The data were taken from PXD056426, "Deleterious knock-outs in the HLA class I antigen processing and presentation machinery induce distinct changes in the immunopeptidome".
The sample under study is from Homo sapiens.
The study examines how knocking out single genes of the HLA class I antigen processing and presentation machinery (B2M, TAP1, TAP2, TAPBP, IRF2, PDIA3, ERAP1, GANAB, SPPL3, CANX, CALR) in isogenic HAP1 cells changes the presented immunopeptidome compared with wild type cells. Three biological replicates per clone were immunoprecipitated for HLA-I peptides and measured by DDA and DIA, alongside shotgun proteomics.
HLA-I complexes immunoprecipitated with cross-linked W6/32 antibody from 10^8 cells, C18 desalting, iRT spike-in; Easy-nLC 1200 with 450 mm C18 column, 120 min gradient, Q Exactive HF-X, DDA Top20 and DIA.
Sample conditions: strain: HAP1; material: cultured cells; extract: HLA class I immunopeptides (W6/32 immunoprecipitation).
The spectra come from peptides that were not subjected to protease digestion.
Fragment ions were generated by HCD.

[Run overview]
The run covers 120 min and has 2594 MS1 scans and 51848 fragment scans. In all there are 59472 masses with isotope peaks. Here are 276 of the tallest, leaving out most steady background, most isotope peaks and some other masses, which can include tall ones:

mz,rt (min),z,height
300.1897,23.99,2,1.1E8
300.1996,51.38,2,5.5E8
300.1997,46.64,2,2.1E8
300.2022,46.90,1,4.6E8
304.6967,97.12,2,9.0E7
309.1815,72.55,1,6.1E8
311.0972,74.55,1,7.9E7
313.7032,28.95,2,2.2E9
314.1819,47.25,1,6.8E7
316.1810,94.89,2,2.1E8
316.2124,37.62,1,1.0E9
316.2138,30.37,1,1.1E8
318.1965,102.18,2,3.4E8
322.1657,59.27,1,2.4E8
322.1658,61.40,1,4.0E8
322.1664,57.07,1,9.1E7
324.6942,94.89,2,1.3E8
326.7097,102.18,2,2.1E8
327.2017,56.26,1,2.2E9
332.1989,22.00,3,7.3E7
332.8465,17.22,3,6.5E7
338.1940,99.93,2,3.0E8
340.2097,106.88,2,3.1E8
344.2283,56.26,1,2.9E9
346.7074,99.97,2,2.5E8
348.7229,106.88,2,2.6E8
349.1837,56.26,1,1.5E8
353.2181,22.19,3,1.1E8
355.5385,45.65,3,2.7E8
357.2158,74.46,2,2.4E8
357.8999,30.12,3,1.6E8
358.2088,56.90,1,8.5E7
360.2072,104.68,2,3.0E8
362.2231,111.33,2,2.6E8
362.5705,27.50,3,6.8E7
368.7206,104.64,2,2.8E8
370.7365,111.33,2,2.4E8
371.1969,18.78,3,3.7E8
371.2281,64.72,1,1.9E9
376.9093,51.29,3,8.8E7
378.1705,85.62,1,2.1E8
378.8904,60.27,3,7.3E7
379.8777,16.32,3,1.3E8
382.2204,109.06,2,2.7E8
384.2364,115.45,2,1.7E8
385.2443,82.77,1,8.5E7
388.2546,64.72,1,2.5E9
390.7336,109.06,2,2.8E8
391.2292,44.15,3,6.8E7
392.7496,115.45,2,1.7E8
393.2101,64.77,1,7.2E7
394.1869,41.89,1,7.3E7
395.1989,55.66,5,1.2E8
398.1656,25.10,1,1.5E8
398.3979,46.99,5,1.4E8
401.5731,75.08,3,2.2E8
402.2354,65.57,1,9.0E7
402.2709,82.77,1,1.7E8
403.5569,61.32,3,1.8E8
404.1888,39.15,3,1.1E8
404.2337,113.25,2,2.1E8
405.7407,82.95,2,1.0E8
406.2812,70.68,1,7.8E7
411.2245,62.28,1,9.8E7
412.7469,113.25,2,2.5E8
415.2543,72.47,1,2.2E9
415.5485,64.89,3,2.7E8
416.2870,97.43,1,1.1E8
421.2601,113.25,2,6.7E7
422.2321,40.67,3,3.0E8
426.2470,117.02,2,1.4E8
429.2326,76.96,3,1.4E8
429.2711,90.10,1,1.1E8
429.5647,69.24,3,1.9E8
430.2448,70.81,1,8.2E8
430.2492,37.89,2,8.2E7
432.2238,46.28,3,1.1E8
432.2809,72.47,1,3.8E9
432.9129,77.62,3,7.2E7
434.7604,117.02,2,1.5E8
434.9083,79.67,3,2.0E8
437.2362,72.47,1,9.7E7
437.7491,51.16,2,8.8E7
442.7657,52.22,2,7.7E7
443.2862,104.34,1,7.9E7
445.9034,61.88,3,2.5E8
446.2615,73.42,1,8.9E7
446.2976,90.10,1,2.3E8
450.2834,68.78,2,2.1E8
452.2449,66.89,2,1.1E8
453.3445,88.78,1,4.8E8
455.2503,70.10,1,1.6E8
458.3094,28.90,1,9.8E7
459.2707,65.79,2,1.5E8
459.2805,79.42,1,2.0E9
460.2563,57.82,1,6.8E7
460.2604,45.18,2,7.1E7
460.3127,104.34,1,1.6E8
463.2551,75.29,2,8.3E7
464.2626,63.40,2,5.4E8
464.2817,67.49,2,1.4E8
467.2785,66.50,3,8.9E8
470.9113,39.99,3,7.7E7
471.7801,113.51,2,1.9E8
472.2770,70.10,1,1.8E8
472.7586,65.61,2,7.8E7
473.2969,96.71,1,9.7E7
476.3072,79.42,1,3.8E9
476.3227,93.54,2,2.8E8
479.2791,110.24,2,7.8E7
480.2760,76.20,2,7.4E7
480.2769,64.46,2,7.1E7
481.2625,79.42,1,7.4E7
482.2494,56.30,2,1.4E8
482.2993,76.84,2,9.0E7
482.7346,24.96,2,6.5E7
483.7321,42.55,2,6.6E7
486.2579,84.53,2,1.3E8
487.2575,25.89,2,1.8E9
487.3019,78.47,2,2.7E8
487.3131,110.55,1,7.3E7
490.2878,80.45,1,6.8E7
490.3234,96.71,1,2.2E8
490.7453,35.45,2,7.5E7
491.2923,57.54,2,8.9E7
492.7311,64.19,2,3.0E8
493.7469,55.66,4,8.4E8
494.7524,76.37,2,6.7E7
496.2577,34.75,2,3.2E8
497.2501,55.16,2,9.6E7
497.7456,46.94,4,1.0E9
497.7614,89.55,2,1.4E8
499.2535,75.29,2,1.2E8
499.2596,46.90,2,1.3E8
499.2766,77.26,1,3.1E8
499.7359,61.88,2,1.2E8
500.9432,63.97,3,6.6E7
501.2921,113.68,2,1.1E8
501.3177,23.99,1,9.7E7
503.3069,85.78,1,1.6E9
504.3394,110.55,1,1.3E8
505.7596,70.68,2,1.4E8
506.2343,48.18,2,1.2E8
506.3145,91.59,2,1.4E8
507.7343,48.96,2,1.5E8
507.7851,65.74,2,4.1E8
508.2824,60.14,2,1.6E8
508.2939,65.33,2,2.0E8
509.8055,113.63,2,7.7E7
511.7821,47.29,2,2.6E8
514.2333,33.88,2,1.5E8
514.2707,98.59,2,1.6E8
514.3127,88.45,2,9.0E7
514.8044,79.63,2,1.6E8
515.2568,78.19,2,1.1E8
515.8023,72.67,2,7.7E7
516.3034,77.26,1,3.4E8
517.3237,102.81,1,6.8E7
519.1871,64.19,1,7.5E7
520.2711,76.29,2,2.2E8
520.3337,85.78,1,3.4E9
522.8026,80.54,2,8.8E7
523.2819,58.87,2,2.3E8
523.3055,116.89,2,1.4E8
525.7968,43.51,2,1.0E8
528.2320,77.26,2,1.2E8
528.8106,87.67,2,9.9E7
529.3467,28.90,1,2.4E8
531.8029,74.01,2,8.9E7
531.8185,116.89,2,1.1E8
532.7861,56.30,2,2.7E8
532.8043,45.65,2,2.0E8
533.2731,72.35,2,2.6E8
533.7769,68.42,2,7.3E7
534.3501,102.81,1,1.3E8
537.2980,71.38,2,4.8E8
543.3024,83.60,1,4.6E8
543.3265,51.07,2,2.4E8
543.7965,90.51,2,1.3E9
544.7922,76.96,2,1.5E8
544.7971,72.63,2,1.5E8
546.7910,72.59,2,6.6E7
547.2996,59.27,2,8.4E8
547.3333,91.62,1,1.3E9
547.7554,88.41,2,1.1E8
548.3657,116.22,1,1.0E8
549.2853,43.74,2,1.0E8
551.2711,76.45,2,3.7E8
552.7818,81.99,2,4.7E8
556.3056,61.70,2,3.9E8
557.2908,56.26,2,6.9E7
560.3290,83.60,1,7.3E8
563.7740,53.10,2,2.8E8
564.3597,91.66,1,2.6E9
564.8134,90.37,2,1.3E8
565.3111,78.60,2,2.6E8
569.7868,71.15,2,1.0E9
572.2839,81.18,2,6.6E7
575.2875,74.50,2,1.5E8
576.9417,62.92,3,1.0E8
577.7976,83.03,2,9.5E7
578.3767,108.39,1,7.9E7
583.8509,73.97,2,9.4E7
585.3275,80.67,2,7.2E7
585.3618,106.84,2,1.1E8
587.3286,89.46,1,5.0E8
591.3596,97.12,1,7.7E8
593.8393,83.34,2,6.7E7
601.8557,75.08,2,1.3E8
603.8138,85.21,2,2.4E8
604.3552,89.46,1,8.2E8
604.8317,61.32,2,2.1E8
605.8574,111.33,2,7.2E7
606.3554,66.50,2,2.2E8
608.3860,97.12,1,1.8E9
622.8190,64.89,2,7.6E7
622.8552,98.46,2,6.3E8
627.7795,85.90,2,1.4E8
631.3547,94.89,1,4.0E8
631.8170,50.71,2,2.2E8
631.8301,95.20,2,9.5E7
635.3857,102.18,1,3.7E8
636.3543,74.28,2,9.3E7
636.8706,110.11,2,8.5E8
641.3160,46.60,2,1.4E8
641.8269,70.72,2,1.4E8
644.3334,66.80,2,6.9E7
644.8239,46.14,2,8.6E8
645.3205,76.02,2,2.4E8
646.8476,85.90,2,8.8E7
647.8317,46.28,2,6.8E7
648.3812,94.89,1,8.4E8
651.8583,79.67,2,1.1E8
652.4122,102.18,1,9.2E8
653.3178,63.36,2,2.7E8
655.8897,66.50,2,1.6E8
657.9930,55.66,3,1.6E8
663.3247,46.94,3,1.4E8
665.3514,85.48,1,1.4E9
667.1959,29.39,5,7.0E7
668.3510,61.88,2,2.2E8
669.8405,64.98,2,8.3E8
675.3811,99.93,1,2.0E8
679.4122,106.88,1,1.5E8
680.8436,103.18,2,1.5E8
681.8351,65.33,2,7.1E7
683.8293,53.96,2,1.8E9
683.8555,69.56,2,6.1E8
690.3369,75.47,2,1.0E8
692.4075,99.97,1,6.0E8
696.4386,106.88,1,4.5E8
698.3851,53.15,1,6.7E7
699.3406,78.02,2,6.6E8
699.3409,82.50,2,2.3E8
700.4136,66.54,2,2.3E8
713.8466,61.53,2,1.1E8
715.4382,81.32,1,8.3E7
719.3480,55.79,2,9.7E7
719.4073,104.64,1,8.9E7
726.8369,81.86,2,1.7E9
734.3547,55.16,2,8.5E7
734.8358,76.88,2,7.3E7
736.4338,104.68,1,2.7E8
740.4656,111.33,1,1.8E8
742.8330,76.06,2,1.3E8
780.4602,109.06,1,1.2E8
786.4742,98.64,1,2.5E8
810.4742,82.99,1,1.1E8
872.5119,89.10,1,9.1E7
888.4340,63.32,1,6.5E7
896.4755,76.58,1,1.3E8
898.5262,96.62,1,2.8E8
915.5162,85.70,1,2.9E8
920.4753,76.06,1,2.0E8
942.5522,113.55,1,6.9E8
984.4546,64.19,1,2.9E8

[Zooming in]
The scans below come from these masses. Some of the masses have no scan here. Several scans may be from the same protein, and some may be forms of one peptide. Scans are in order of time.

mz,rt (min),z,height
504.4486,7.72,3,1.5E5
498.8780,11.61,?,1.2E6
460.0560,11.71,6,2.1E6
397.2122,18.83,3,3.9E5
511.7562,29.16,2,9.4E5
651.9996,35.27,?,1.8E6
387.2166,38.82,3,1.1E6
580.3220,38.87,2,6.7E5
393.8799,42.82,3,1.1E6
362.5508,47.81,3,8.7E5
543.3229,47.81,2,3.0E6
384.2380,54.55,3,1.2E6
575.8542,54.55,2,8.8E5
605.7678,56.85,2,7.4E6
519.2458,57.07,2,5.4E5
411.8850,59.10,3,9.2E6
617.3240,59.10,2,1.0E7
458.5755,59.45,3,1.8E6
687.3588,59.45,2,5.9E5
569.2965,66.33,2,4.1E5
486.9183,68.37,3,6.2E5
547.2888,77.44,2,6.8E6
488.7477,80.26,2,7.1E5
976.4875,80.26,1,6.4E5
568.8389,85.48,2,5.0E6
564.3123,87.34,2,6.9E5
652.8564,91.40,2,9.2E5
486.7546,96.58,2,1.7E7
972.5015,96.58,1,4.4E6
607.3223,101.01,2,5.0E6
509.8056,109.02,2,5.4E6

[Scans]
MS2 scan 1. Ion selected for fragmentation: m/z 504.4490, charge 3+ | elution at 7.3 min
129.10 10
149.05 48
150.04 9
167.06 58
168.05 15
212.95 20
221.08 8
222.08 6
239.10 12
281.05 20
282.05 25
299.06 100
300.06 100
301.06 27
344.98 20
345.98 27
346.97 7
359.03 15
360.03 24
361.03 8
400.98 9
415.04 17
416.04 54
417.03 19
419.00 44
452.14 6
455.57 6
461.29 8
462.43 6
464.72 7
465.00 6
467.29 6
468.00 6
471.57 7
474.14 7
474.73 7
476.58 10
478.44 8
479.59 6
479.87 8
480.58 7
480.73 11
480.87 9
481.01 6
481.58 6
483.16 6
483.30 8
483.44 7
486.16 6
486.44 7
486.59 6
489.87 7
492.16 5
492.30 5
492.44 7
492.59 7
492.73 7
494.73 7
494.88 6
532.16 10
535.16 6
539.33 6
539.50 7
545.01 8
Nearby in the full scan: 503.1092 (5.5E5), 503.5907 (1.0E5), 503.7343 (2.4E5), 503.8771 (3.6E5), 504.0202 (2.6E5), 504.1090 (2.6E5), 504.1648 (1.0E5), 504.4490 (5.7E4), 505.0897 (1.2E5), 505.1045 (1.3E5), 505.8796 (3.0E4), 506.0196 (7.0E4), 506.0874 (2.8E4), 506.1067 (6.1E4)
Peak labels: -
Best candidate: no confident match

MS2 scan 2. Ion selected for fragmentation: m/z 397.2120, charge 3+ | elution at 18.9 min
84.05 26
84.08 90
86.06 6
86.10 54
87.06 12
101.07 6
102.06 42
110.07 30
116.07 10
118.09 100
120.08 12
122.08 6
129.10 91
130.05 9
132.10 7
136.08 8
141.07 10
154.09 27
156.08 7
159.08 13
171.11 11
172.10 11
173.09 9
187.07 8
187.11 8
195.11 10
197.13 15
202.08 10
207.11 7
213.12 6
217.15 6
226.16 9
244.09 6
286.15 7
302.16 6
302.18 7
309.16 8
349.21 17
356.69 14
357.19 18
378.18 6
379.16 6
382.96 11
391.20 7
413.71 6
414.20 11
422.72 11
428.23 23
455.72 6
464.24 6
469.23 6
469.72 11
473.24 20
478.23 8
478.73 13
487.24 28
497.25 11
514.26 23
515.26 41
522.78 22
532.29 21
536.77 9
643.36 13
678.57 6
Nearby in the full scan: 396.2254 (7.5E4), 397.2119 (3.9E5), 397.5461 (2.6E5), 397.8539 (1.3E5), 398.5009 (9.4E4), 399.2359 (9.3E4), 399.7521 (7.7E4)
Peak labels:
y1 118.09
y2 217.15
y9(3+) 302.16
b2 286.15
b3 357.19
b4 428.23
b5 515.26
b6 643.36
b8(2+) 422.72
b9(2+) 487.24
b10(2+) 536.77
b5-H2O 497.25
b7-H2O(2+) 356.69
b8-H2O(2+) 413.71
b8-NH3(2+) 414.20
b9-H2O(2+) 478.23
b9-NH3(2+) 478.73
E-H2O immonium 84.05
K-NH3 immonium 84.08
N immonium 87.06
E immonium 102.06
Best candidate: REAASKSNEVV, 0.99
Protein: Protein PRRC2C (PRRC2C, Q9Y520)

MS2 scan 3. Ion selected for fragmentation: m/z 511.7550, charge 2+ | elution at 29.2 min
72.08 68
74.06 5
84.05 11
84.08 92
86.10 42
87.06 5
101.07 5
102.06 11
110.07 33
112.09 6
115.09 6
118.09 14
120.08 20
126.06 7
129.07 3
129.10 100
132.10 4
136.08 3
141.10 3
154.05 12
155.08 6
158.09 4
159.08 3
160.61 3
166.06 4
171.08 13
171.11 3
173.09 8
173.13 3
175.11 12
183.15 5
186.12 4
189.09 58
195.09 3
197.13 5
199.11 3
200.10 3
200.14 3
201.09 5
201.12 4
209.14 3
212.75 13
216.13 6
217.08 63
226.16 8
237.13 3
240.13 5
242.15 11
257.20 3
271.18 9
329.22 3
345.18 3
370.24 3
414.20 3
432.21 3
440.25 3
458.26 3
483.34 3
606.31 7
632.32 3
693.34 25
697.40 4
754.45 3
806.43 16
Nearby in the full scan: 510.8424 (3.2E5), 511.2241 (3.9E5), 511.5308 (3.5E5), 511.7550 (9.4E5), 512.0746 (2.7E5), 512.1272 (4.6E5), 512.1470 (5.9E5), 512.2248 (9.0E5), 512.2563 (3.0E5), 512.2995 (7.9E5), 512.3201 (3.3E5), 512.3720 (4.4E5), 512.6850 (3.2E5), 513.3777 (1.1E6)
Peak labels:
y1 118.09
y2 175.11
y6 606.31
y7 693.34
y8 806.43
b2 217.08
a2 189.09
int(ISK) 329.22
int(SKE) 345.18
int(SKES) 432.21
int(EISK) 458.26
V immonium 72.08
E-H2O immonium 84.05
K-NH3 immonium 84.08
L/I immonium 86.10
E immonium 102.06
Best candidate: SEISKESSGV, 0.99
Protein: U4/U6 small nuclear ribonucleoprotein Prp3 (PRPF3, O43395)

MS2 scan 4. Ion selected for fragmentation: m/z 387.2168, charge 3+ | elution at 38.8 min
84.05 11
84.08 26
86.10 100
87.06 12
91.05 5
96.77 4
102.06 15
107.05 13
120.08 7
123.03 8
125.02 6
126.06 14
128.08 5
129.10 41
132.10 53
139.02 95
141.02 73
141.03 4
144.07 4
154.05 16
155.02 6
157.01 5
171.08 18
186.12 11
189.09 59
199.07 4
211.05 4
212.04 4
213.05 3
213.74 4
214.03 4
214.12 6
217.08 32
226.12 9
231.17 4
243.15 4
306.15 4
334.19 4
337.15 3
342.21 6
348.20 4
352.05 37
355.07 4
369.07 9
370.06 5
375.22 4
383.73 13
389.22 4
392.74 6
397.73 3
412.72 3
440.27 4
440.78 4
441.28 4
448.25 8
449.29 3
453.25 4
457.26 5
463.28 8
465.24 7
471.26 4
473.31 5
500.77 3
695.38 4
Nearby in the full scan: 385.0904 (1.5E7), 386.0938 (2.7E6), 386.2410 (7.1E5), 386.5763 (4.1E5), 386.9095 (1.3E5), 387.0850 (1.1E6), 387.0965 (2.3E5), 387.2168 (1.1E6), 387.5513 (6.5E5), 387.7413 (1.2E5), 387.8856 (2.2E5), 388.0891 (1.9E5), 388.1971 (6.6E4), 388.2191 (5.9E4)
Peak labels:
y1 132.10
y2 231.17
y4 473.31
b2 217.08
b8(2+) 465.24
y8-H2O(2+) 463.28
b2-H2O 199.07
a2 189.09
int(NKV) 342.21
int(VKNV) 441.28
int(ENKV) 471.26
E-H2O immonium 84.05
K-NH3 immonium 84.08
L/I immonium 86.10
N immonium 87.06
E immonium 102.06
Best candidate: SEENKVKNVL, 0.90
Protein: 1-phosphatidylinositol 4,5-bisphosphate phosphodiesterase eta-1 (PLCH1, Q4KWH8)

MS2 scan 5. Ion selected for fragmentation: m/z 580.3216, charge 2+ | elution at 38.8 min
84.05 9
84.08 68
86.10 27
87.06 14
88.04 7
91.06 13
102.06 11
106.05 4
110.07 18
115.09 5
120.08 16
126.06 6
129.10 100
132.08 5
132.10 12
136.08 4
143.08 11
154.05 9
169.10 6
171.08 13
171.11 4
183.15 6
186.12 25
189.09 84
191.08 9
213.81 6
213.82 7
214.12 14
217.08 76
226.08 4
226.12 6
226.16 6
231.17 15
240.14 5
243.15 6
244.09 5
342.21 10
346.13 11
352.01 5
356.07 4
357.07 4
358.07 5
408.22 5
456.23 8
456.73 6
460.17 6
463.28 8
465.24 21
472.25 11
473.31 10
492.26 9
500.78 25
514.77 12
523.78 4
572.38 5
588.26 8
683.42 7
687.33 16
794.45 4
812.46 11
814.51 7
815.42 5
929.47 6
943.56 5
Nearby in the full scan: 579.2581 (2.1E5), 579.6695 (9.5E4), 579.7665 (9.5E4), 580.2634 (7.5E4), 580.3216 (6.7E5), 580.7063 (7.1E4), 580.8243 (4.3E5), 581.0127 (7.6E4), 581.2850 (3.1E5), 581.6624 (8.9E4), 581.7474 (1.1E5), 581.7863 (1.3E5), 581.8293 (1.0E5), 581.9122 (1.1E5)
Same neutral mass as scan 4, at another charge and at about the same time. Recurring here: that scan's b2, b8(2+), y1, y2 and y4.
Peak labels:
y1 132.10
y2 231.17
y4 473.31
y5 572.38
y7 814.51
y8 943.56
b2 217.08
b3 346.13
b4 460.17
b5 588.26
b6 687.33
b7 815.42
b7(2+) 408.22
b8 929.47
b8(2+) 465.24
b9(2+) 514.77
y8-H2O(2+) 463.28
b8-H2O(2+) 456.23
b8-NH3(2+) 456.73
a2 189.09
int(NV-CO) 186.12
int(NV) 214.12
int(EN-H2O) 226.08
int(NK) 243.15
int(EN) 244.09
int(NKV) 342.21
E-H2O immonium 84.05
K-NH3 immonium 84.08
L/I immonium 86.10
N immonium 87.06
E immonium 102.06
Best candidate: SEENKVKNVL, 0.99
Protein: 1-phosphatidylinositol 4,5-bisphosphate phosphodiesterase eta-1 (PLCH1, Q4KWH8)

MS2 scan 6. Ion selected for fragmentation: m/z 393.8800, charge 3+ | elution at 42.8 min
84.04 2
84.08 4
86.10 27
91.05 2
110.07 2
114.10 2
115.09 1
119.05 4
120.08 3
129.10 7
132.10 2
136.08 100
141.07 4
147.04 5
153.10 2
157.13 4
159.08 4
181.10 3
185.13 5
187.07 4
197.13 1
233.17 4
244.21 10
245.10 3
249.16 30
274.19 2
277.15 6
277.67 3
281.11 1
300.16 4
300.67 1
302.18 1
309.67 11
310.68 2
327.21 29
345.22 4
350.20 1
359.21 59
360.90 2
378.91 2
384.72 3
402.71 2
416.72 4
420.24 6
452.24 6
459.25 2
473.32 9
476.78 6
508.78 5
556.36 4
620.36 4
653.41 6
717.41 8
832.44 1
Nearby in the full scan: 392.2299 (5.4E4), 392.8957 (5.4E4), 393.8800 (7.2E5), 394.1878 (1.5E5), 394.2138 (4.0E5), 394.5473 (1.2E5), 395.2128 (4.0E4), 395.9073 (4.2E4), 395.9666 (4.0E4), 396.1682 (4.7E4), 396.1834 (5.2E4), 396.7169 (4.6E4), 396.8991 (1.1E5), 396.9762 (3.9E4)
Peak labels:
y2 274.19
y3 345.22
y4 473.32
y5 620.36
y5(2+) 310.68
y6 717.41
y6(2+) 359.21
y7 832.44
y7(2+) 416.72
y8(2+) 452.24
y9(2+) 508.78
b2 277.15
y5-CH4SO 556.36
y6-CH4SO 653.41
y6-CH4SO(2+) 327.21
y7-CH4SO(2+) 384.72
y8-CH4SO(2+) 420.24
y9-CH4SO(2+) 476.78
a2 249.16
int(LA-CO) 157.13
int(AD-CO) 159.08
int(LA) 185.13
int(AD) 187.07
int(PM[+15.9949]) 245.10
int(LAD) 300.16
K-NH3 immonium 84.08
L/I immonium 86.10
Y immonium 136.08
Best candidate: YLADPM[+15.9949]KARV, 0.99
Protein: Signal recognition particle 9 kDa protein (SRP9, P49458)

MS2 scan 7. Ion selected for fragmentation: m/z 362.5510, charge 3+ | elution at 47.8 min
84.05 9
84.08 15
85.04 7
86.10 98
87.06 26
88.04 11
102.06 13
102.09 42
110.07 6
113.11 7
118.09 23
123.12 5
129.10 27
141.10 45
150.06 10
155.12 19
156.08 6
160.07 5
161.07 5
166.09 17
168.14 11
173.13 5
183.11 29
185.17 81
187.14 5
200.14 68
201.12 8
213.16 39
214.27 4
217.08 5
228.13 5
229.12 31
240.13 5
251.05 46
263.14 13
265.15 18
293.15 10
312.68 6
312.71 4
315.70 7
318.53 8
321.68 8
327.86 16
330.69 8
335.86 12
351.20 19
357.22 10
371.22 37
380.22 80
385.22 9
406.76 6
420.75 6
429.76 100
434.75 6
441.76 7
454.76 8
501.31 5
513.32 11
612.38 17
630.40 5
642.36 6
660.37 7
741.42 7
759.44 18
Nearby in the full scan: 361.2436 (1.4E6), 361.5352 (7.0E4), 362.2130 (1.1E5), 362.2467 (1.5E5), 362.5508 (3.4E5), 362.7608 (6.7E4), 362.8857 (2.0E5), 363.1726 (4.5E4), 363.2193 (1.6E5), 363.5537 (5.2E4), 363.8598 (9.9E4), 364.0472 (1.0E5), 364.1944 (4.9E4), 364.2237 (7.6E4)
Peak labels:
y1 118.09
y5 630.40
y5(2+) 315.70
y6 759.44
y6(2+) 380.22
y7(2+) 429.76
b2 228.13
y2-H2O 229.12
y5-H2O 612.38
y6-H2O 741.42
y6-H2O(2+) 371.22
y7-H2O(2+) 420.75
a1 87.06
a2 200.14
int(IV-CO) 185.17
int(IV) 213.16
int(VER) 385.22
int(ERVK) 513.32
E-H2O immonium 84.05
K-NH3 immonium 84.08
L/I immonium 86.10
E immonium 102.06
Best candidate: NIVERVKEV, 0.99
Protein: E3 ubiquitin-protein ligase TRIM22 (TRIM22, Q8IYM9)

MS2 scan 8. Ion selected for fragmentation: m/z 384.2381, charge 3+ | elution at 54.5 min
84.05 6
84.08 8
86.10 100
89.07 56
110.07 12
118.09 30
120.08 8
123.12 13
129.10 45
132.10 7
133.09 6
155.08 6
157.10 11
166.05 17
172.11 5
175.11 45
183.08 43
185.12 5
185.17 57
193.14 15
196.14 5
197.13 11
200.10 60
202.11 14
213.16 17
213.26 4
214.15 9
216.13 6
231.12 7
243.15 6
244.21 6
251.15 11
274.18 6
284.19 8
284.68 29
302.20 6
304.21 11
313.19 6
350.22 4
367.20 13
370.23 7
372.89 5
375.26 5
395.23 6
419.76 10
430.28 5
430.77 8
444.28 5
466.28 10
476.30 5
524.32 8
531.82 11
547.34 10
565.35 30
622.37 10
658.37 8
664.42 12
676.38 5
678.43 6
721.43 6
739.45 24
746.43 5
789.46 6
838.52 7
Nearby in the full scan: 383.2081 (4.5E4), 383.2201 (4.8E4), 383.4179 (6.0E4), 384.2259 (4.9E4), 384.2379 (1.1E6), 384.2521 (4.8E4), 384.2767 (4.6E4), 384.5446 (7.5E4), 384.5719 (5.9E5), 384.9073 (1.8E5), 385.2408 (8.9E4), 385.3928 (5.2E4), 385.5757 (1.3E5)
Peak labels:
y1 118.09
y2 175.11
y3 274.18
y5 524.32
y7 739.45
y7(2+) 370.23
y8 838.52
y8(2+) 419.76
y9(2+) 476.30
b2 200.10
b3 313.19
y2-H2O 157.10
y7-H2O 721.43
y10-NH3(2+) 531.82
b2-NH3 183.08
b7-H2O 746.43
a2 172.11
int(IV-CO) 185.17
int(IV) 213.16
int(SK) 216.13
int(HL) 251.15
int(HLV) 350.22
int(SKHL) 466.28
Q-NH3 immonium 84.05
K-NH3 immonium 84.08
L/I immonium 86.10
H immonium 110.07
Best candidate: AQIVSKHLVGV, 0.99
Protein: Translation initiation factor eIF2B subunit gamma (EIF2B3, Q9NR50)

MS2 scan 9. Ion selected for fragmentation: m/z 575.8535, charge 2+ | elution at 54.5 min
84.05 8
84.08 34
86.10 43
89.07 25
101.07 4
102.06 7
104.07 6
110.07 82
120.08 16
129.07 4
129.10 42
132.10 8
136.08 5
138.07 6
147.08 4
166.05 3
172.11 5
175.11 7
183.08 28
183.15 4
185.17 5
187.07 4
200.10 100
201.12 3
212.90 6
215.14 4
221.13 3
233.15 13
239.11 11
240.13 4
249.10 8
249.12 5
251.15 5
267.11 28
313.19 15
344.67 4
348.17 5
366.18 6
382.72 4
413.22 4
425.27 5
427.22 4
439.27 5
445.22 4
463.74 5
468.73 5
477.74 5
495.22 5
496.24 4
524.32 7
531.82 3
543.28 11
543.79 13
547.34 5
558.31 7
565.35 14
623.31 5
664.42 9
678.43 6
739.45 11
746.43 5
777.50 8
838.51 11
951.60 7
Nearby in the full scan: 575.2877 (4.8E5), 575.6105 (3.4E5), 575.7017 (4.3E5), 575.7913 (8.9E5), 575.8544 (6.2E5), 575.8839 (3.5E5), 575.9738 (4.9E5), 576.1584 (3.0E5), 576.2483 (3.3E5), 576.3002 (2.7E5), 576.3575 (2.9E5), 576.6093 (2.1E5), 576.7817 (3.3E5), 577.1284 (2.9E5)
Same neutral mass as scan 8, at another charge and at about the same time. Recurring here: scan 8's b2, b3, y2, y5, y7 and y8.
Peak labels:
y2 175.11
y5 524.32
y7 739.45
y8 838.51
y9 951.60
b2 200.10
b3 313.19
b7(2+) 382.72
b8(2+) 439.27
y10-NH3(2+) 531.82
b2-NH3 183.08
b7-H2O 746.43
a2 172.11
int(HL) 251.15
Q-NH3 immonium 84.05
K-NH3 immonium 84.08
L/I immonium 86.10
Q immonium 101.07
H immonium 110.07
Best candidate: AQIVSKHLVGV, 0.99
Protein: Translation initiation factor eIF2B subunit gamma (EIF2B3, Q9NR50)

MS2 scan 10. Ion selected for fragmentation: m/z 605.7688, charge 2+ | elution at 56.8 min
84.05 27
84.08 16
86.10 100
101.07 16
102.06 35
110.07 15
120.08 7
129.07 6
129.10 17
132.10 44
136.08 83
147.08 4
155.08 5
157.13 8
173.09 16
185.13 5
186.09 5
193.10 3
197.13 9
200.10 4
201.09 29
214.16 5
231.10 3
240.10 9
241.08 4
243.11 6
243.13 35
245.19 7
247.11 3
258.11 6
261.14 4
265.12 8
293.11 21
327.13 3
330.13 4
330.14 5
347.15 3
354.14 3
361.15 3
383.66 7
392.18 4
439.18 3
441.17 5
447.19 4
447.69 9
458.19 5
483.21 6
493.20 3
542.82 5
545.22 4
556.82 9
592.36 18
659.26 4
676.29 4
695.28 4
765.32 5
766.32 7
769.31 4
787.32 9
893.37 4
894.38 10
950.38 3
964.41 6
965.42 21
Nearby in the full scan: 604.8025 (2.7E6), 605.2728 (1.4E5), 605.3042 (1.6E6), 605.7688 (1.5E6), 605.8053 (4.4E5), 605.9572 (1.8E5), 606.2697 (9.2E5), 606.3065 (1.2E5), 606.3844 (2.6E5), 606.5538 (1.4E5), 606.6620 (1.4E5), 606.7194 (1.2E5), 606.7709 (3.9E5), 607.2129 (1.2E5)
Peak labels:
y1 132.10
y2 261.14
b2 201.09
b3 330.13
b4 458.19
b5 545.22
b7 659.26
b8 787.32
b9 950.38
y2-H2O 243.13
b8-H2O 769.31
a2 173.09
int(GQ) 186.09
int(EQ-H2O) 240.10
int(GGQ) 243.11
int(EQ) 258.11
int(YE-CO) 265.12
int(YE) 293.11
int(QSGG) 330.14
E-H2O immonium 84.05
L/I immonium 86.10
Q immonium 101.07
E immonium 102.06
Y immonium 136.08
Best candidate: AEEQSGGQYEL, 0.99
Protein: Ubl carboxyl-terminal hydrolase 18 (USP18, Q9UMW8)

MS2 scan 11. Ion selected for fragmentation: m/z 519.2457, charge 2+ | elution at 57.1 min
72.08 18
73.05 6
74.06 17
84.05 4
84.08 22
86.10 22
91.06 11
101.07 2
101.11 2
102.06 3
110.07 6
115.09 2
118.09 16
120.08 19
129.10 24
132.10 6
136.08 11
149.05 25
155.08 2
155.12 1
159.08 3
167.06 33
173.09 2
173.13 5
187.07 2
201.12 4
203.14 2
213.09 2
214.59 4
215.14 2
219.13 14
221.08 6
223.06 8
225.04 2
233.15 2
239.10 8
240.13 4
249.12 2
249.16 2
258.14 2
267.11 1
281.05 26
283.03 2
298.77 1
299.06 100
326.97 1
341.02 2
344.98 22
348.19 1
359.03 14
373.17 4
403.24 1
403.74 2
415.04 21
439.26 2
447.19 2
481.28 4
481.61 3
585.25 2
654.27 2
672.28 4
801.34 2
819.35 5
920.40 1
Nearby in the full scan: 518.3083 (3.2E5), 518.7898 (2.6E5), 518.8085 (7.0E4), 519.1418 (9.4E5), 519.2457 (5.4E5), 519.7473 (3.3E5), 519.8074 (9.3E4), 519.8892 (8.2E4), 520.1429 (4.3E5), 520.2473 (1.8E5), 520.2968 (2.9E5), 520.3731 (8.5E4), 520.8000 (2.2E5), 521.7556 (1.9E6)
Peak labels:
y1 118.09
y2 219.13
b2 258.14
b3 373.17
b5 585.25
b6 672.28
b7 819.35
b8 920.40
y2-H2O 201.12
y3-H2O 348.19
b2-H2O 240.13
b6-H2O 654.27
b7-H2O 801.34
a1 101.11
V immonium 72.08
T immonium 74.06
E-H2O immonium 84.05
K-NH3 immonium 84.08
E immonium 102.06
F immonium 120.08
Best candidate: KEDPDSFTV, 0.99
Protein: 1-phosphatidylinositol 4,5-bisphosphate phosphodiesterase eta-1 (PLCH1, Q4KWH8)

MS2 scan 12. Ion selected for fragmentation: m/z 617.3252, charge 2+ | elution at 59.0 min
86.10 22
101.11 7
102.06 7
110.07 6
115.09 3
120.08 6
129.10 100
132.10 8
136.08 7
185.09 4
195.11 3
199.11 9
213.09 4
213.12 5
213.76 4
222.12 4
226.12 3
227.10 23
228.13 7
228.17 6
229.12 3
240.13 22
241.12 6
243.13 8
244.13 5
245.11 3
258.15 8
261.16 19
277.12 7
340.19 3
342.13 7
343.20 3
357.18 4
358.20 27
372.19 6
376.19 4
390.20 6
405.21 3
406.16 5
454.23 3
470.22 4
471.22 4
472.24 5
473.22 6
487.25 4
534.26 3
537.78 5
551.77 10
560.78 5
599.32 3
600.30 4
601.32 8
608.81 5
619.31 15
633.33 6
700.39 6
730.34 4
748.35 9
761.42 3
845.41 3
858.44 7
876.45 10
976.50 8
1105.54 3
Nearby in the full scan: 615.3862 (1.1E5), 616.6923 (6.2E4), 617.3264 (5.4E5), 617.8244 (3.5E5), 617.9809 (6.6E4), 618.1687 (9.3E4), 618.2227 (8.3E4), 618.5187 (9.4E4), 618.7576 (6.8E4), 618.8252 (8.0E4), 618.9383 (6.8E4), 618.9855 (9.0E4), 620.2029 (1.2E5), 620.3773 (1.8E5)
Peak labels:
y1 132.10
y3 358.20
y4 473.22
y5 601.32
y6 700.39
y8 976.50
y9 1105.54
b2 258.15
b3 405.21
b4 534.26
b5 633.33
b6 761.42
b7 876.45
b8(2+) 487.25
b9(2+) 551.77
y2-H2O 243.13
y3-H2O 340.19
b2-H2O 240.13
b2-NH3 241.12
b7-H2O 858.44
a1 101.11
precursor-NH3(2+) 608.81
int(DPE) 342.13
int(VKD) 343.20
int(FEV) 376.19
int(EFE) 406.16
int(KDPE) 470.22
int(EVKD) 472.24
L/I immonium 86.10
E immonium 102.06
F immonium 120.08
Best candidate: KEFEVKDPEL, 0.99
Protein: ATP-dependent RNA helicase DDX24 (DDX24, Q9GZR7)

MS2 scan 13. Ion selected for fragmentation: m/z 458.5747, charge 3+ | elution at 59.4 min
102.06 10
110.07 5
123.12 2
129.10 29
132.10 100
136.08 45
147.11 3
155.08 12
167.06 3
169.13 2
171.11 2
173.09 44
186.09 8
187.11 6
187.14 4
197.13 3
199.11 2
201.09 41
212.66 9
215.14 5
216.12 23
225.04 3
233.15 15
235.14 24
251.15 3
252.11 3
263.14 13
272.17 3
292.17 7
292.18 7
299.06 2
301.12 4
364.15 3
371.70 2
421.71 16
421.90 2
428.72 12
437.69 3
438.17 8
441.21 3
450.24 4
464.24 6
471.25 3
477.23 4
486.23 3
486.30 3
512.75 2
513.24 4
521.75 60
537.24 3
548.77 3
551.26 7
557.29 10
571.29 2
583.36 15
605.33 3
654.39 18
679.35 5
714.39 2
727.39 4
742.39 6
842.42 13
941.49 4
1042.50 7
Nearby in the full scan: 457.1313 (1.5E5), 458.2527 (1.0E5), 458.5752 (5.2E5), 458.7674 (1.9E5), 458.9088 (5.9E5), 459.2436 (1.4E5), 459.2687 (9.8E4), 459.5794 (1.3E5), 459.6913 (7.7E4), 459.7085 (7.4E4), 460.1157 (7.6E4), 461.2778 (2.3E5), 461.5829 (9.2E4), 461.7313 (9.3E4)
Peak labels:
y1 132.10
y2 233.15
b2 201.09
b3 364.15
b5 605.33
b6 742.39
b6(2+) 371.70
b7(2+) 428.72
b8(2+) 464.24
b9 1042.50
b9(2+) 521.75
b10(2+) 571.29
y2-H2O 215.14
b9-H2O(2+) 512.75
b9-NH3(2+) 513.24
a2 173.09
a6 714.39
int(NA) 186.09
int(IH) 251.15
int(HN) 252.11
int(YK) 292.17
int(NAD) 301.12
int(HNAD) 438.17
E immonium 102.06
H immonium 110.07
Y immonium 136.08
Best candidate: AEYKIHNADVTL, 0.99
Protein: Developmentally-regulated GTP-binding protein 1 (DRG1, Q9Y295)

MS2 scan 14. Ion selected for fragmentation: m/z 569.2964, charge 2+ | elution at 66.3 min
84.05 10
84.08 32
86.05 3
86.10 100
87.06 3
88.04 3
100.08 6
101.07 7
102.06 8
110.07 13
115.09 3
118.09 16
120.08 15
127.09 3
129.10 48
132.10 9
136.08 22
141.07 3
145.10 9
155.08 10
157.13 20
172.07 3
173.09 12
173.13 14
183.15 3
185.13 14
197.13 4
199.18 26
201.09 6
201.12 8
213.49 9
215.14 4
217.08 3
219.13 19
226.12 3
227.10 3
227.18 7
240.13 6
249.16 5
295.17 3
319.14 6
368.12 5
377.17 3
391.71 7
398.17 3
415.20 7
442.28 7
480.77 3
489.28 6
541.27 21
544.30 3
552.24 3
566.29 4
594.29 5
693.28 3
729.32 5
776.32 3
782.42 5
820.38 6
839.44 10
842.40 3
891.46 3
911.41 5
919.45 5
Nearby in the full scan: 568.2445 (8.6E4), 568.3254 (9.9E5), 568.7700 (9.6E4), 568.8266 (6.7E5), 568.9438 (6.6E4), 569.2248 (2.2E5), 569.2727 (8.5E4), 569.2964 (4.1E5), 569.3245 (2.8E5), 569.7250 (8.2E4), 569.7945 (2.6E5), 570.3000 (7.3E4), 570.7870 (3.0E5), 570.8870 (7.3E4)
Peak labels:
y1 118.09
y2 219.13
y5 544.30
y8 911.41
b2 227.18
b5 594.29
b7 820.38
b8 919.45
y1-H2O 100.08
y2-H2O 201.12
a2 199.18
a5 566.29
a8 891.46
int(DDH) 368.12
E-H2O immonium 84.05
L/I immonium 86.10
D immonium 88.04
E immonium 102.06
H immonium 110.07
Best candidate: IIDDHPEVTV, 0.99
Protein: Protein PRRC2C (PRRC2C, Q9Y520)

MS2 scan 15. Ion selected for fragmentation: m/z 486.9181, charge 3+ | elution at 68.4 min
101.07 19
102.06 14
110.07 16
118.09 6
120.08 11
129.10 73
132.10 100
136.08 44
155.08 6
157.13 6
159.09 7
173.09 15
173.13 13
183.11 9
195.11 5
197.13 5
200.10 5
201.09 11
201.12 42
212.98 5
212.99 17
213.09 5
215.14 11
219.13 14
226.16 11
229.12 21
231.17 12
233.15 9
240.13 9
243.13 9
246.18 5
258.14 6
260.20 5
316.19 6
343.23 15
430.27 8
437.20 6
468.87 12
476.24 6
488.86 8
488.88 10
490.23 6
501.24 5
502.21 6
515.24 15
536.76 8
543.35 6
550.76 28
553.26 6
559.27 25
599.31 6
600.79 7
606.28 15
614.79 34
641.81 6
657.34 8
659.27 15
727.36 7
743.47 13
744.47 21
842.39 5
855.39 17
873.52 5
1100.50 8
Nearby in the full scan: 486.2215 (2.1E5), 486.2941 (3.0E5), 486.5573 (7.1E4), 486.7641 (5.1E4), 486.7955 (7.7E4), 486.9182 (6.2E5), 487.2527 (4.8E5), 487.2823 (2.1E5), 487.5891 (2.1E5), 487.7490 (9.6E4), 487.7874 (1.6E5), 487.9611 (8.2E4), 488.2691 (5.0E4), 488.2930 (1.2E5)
Peak labels:
y1 132.10
y2 231.17
y4 430.27
b2 258.14
b4 502.21
b8(2+) 515.24
b9(2+) 550.76
b10(2+) 614.79
b2-H2O 240.13
b10-NH3(2+) 606.28
Q immonium 101.07
E immonium 102.06
W immonium 159.09
Best candidate: KEEDWRNAAQVL, 0.99
Protein: COP9 signalosome complex subunit 4 (COPS4, Q9BT78)

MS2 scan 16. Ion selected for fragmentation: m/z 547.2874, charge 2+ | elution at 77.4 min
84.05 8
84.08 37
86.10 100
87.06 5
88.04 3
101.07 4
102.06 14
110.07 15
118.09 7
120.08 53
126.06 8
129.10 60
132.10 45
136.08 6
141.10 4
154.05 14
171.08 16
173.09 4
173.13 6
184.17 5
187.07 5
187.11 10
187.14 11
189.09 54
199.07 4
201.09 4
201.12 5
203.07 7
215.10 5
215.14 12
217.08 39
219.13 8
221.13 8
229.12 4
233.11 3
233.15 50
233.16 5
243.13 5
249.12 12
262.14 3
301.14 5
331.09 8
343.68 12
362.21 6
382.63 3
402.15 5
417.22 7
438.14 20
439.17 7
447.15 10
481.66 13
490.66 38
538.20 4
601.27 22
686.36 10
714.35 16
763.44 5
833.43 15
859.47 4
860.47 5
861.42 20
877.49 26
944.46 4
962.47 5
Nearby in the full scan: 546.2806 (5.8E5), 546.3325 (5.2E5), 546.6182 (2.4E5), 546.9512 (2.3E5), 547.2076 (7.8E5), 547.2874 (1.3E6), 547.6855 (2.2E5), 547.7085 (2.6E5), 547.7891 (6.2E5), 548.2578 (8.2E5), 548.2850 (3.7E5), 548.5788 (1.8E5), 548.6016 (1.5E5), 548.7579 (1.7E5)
Peak labels:
y1 132.10
y2 233.15
y6 763.44
y7 877.49
b2 217.08
b5 601.27
b5(2+) 301.14
b6 714.35
b7 861.42
b8 962.47
y2-H2O 215.14
y3-H2O 362.21
y7-H2O 859.47
b2-H2O 199.07
b8-H2O 944.46
a2 189.09
a6 686.36
a7 833.43
int(FT-CO) 221.13
int(FT) 249.12
E-H2O immonium 84.05
L/I immonium 86.10
N immonium 87.06
E immonium 102.06
F immonium 120.08
y7-H2O isotope 860.47
Best candidate: SENNRIFTL, 0.99
Protein: Adenosine kinase (ADK, P55263)

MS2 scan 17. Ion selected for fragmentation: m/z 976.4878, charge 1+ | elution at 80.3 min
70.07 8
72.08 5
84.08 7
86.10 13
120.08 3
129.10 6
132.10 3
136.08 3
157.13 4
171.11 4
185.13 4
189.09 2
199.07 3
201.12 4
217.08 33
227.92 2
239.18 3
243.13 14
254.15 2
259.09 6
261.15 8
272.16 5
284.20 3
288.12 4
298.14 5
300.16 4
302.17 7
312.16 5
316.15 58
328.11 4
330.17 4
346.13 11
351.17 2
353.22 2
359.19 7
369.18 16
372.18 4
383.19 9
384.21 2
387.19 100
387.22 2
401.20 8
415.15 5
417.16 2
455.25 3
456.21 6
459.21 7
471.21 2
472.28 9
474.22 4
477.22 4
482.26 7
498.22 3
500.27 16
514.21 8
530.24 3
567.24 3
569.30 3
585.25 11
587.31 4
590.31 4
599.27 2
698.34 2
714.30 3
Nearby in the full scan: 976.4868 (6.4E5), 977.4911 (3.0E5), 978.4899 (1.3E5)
Peak labels:
y1 132.10
y2 261.15
y4 477.22
y5 590.31
b2 217.08
b3 316.15
b4 387.19
b5 500.27
b6 587.31
y2-H2O 243.13
y3-H2O 372.18
y4-H2O 459.21
b4-H2O 369.18
b5-H2O 482.26
b6-H2O 569.30
b7-H2O 698.34
a2 189.09
a4 359.19
a5 472.28
int(AI-CO) 157.13
int(VA) 171.11
int(AI) 185.13
int(IS) 201.12
int(AIS-H2O) 254.15
int(EE) 259.09
int(AIS) 272.16
int(VAI) 284.20
int(EVA) 300.16
int(ISE-H2O) 312.16
int(SEE-H2O) 328.11
int(ISE) 330.17
int(SEE) 346.13
int(AISE) 401.20
V immonium 72.08
L/I immonium 86.10
Best candidate: SEVAISEEL, 0.99
Protein: Reticulon-4 (RTN4, Q9NQC3)

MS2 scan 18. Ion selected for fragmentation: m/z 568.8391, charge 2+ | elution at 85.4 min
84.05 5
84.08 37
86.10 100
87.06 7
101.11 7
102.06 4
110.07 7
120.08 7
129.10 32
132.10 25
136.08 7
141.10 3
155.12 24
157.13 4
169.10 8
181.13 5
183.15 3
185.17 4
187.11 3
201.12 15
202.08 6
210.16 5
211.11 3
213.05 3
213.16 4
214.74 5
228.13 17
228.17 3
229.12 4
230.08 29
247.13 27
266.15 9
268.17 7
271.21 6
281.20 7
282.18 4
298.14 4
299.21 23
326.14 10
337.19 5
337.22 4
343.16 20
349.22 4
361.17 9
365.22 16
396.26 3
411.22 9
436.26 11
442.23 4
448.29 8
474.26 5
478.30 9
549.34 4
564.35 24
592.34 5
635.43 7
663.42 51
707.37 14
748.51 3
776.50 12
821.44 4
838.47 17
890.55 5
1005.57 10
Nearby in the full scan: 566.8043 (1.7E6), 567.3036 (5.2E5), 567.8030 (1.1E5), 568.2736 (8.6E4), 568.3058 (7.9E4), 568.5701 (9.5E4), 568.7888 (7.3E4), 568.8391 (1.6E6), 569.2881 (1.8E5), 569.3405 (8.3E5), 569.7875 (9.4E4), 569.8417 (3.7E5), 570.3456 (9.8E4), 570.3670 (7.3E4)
Peak labels:
y1 132.10
y2 247.13
y3 361.17
y4 474.26
y8 838.47
b2 228.17
b3 299.21
b4 396.26
b6 564.35
b7 663.42
b8 776.50
b9 890.55
b10 1005.57
y2-H2O 229.12
y3-H2O 343.16
y8-NH3 821.44
b2-H2O 210.16
b3-H2O 281.20
b3-NH3 282.18
a1 101.11
a3 271.21
a7 635.43
a8 748.51
int(AP-CO) 141.10
int(AP) 169.10
int(VL-CO) 185.17
int(ND-CO) 202.08
int(VL) 213.16
int(LN) 228.13
int(ND) 230.08
int(APP) 266.15
int(VAP) 268.17
int(APPA) 337.19
int(VAPP) 365.22
int(VLND) 442.23
int(PPAVL) 478.30
int(PPAVLN) 592.34
K-NH3 immonium 84.08
L/I immonium 86.10
N immonium 87.06
Best candidate: KVAPPAVLNDI, 0.99
Protein: Protein PRRC2C (PRRC2C, Q9Y520)

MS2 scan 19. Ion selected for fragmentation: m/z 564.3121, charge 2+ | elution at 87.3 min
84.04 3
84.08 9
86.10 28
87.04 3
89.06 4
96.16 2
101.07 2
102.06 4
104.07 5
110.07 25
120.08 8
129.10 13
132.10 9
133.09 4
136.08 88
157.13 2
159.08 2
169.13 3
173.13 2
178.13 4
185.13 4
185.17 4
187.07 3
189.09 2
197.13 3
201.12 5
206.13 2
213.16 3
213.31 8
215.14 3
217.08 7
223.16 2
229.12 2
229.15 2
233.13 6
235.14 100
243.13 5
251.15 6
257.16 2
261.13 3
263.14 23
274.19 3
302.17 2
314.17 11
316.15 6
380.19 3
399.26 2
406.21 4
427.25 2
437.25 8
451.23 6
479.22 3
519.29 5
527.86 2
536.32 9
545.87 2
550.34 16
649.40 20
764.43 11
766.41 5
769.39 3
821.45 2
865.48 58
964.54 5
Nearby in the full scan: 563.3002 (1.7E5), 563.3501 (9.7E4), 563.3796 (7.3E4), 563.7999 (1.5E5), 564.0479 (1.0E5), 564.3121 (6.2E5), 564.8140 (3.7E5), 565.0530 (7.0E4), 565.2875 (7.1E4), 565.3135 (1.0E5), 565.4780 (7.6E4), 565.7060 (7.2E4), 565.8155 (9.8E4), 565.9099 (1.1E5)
Peak labels:
y2 274.19
y3 437.25
y4 550.34
y5 649.40
y6 764.43
y7 865.48
y8 964.54
b2 263.14
b4 479.22
y2-NH3 257.16
a2 235.14
int(VT-CO) 173.13
int(VL-CO) 185.17
int(TD-CO) 189.09
int(VT) 201.12
int(VL) 213.16
int(TD) 217.08
int(VTD) 316.15
L/I immonium 86.10
Y immonium 136.08
Best candidate: YVTDVLYRV, 0.99
Protein: Serine/threonine-protein kinase SMG1 (SMG1, Q96Q15)

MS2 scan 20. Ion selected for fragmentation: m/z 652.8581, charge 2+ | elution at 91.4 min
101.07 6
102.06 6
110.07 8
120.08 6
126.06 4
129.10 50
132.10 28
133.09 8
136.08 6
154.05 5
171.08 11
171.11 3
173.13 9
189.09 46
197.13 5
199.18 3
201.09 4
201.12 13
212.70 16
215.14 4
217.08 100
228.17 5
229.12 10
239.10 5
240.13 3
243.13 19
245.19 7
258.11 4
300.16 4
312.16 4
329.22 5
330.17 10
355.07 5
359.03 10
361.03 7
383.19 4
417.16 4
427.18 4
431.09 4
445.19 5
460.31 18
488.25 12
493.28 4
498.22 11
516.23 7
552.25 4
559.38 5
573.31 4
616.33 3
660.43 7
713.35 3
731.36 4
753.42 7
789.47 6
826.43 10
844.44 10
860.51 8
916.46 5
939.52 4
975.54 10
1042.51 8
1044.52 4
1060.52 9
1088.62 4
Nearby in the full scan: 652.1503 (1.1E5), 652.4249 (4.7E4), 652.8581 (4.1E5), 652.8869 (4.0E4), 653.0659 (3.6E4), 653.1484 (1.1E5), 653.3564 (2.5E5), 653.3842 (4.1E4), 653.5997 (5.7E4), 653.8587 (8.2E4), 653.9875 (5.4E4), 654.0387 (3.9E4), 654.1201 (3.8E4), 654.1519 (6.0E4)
Peak labels:
y1 132.10
y2 245.19
y4 460.31
y5 559.38
y6 660.43
y7 789.47
y8 860.51
y9 975.54
y10 1088.62
b2 217.08
b3 330.17
b4 445.19
b5 516.23
b10 1060.52
b3-H2O 312.16
b4-H2O 427.18
b5-H2O 498.22
b10-H2O 1042.51
a2 189.09
int(TV-CO) 173.13
int(AE) 201.09
int(TV) 201.12
int(EL-CO) 215.14
int(VK) 228.17
int(LD) 229.12
int(EL) 243.13
int(LDA) 300.16
int(TVK) 329.22
int(DAET) 417.16
E immonium 102.06
Best candidate: SELDAETVKSIL, 0.90
Protein: Developmentally-regulated GTP-binding protein 1 (DRG1, Q9Y295)

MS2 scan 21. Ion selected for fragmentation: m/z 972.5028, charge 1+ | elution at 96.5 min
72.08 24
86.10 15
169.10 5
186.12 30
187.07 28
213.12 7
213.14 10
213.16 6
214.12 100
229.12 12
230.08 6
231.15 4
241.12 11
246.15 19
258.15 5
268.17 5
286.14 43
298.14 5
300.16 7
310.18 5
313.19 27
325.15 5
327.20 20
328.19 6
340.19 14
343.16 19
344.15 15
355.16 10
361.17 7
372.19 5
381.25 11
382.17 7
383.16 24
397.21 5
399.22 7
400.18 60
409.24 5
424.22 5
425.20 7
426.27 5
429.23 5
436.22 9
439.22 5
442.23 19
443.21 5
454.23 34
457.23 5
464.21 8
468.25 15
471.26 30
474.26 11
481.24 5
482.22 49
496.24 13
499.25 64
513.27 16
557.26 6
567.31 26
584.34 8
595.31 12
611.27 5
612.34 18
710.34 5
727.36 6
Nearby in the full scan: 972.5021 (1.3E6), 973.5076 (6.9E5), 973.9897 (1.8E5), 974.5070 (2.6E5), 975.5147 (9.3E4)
Peak labels:
y2 246.15
y3 361.17
y4 474.26
b2 187.07
b3 286.14
b4 400.18
b5 499.25
b6 612.34
b7 727.36
y3-H2O 343.16
y4-NH3 457.23
b4-H2O 382.17
b4-NH3 383.16
b5-H2O 481.24
b5-NH3 482.22
b6-NH3 595.31
b7-NH3 710.34
a3 258.15
a4 372.19
a5 471.26
a6 584.34
int(VN-CO) 186.12
int(VL) 213.16
int(VN) 214.12
int(EV) 229.12
int(DN) 230.08
int(VNV) 313.19
int(NVL) 327.20
int(VLD) 328.19
int(VNVL) 426.27
int(EVNV) 442.23
V immonium 72.08
L/I immonium 86.10
Best candidate: GEVNVLDNL, 0.99
Protein: E3 ubiquitin-protein ligase TRIM22 (TRIM22, Q8IYM9)

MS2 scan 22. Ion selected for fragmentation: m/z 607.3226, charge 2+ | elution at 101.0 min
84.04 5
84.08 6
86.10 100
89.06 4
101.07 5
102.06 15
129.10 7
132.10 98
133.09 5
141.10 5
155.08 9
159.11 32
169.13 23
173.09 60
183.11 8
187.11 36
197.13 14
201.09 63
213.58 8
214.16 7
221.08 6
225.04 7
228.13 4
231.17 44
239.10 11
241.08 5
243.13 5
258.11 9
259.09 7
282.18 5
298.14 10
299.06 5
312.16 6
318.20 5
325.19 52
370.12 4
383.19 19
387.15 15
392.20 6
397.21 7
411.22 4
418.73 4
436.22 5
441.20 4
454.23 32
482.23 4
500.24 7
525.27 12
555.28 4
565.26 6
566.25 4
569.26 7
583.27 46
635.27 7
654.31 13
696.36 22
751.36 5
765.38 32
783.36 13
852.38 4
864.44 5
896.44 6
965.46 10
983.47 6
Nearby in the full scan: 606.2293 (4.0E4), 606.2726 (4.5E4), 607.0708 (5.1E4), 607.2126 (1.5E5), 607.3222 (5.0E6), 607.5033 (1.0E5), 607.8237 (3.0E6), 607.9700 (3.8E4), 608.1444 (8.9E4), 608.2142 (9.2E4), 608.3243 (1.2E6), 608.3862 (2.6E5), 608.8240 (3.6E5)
Peak labels:
y1 132.10
y2 231.17
y3 318.20
b2 201.09
b3 298.14
b4 397.21
b5 525.27
b6 654.31
b7 783.36
b8 896.44
b9 983.47
b9-H2O 965.46
a2 173.09
int(SV-CO) 159.11
int(PV-CO) 169.13
int(SV) 187.11
int(PV) 197.13
int(VQ) 228.13
int(EE-H2O) 241.08
int(EL) 243.13
int(QE) 258.11
int(EE) 259.09
int(PVQ) 325.19
int(QEE) 387.15
int(EPVQ) 454.23
int(QEEL) 500.24
int(PVQEE) 583.27
int(PVQEEL) 696.36
E-H2O immonium 84.04
L/I immonium 86.10
Q immonium 101.07
E immonium 102.06
Best candidate: AEPVQEELSVL, 0.99
Protein: RWD domain-containing protein 3 (RWDD3, Q9Y3V2)

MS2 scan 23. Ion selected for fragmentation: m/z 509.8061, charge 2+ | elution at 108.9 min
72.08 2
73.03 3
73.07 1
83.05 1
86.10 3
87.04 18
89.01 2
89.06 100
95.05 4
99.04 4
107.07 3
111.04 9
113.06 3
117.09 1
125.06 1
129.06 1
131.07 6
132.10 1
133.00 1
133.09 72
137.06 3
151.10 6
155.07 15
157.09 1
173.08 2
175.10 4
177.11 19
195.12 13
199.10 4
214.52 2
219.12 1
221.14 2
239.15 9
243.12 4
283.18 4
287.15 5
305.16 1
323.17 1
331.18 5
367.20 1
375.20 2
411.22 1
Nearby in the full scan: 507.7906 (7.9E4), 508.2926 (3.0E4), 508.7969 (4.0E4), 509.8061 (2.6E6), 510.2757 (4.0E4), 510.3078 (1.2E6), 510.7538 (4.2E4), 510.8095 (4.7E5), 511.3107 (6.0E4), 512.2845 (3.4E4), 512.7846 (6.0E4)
Peak labels: -
Best candidate: no peptide assigned

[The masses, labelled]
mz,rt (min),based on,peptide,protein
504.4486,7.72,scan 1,unlabelled,-
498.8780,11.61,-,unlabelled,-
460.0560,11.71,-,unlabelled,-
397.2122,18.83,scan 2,REAASKSNEVV,PRRC2C
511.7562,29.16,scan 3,SEISKESSGV,PRPF3
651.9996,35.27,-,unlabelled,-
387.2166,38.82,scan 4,SEENKVKNVL,PLCH1
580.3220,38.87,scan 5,SEENKVKNVL,PLCH1
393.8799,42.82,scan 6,YLADPM[+15.9949]KARV,SRP9
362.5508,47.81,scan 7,NIVERVKEV,TRIM22
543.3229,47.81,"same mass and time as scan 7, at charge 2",NIVERVKEV,TRIM22
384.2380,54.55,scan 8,AQIVSKHLVGV,EIF2B3
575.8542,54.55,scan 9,AQIVSKHLVGV,EIF2B3
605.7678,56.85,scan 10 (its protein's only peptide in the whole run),AEEQSGGQYEL,USP18 (rests on one peptide)
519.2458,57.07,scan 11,KEDPDSFTV,PLCH1
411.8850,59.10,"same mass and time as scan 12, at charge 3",KEFEVKDPEL,DDX24
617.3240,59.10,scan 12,KEFEVKDPEL,DDX24
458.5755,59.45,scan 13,AEYKIHNADVTL,DRG1
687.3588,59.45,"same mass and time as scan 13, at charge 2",AEYKIHNADVTL,DRG1
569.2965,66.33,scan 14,IIDDHPEVTV,PRRC2C
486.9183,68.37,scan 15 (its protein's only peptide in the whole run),KEEDWRNAAQVL,COPS4 (rests on one peptide)
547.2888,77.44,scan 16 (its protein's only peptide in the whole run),SENNRIFTL,ADK (rests on one peptide)
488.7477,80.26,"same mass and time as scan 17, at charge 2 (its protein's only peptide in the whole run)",SEVAISEEL,RTN4 (rests on one peptide)
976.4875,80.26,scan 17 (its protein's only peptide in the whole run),SEVAISEEL,RTN4 (rests on one peptide)
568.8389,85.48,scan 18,KVAPPAVLNDI,PRRC2C
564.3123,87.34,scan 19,YVTDVLYRV,SMG1
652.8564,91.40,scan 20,SELDAETVKSIL,DRG1
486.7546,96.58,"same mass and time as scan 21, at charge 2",GEVNVLDNL,TRIM22
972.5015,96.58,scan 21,GEVNVLDNL,TRIM22
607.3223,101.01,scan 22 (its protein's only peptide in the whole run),AEPVQEELSVL,RWDD3 (rests on one peptide)
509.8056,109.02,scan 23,unlabelled,-

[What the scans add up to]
- Scans 2, 14 and 18: 3 peptides of Protein PRRC2C (PRRC2C, Q9Y520). These scans cover residues 1443-1453, 1659-1668 and 1995-2005 of its 2896 residues.
- Scans 4, 5 and 11: 2 peptides of 1-phosphatidylinositol 4,5-bisphosphate phosphodiesterase eta-1 (PLCH1, Q4KWH8). These scans cover residues 264-273 and 507-515 of its 1693 residues.
- Scans 7 and 21: 2 peptides of E3 ubiquitin-protein ligase TRIM22 (TRIM22, Q8IYM9). These scans cover residues 76-84 and 208-216 of its 498 residues.
- Scans 13 and 20: 2 peptides of Developmentally-regulated GTP-binding protein 1 (DRG1, Q9Y295). These scans cover residues 198-221 of its 367 residues.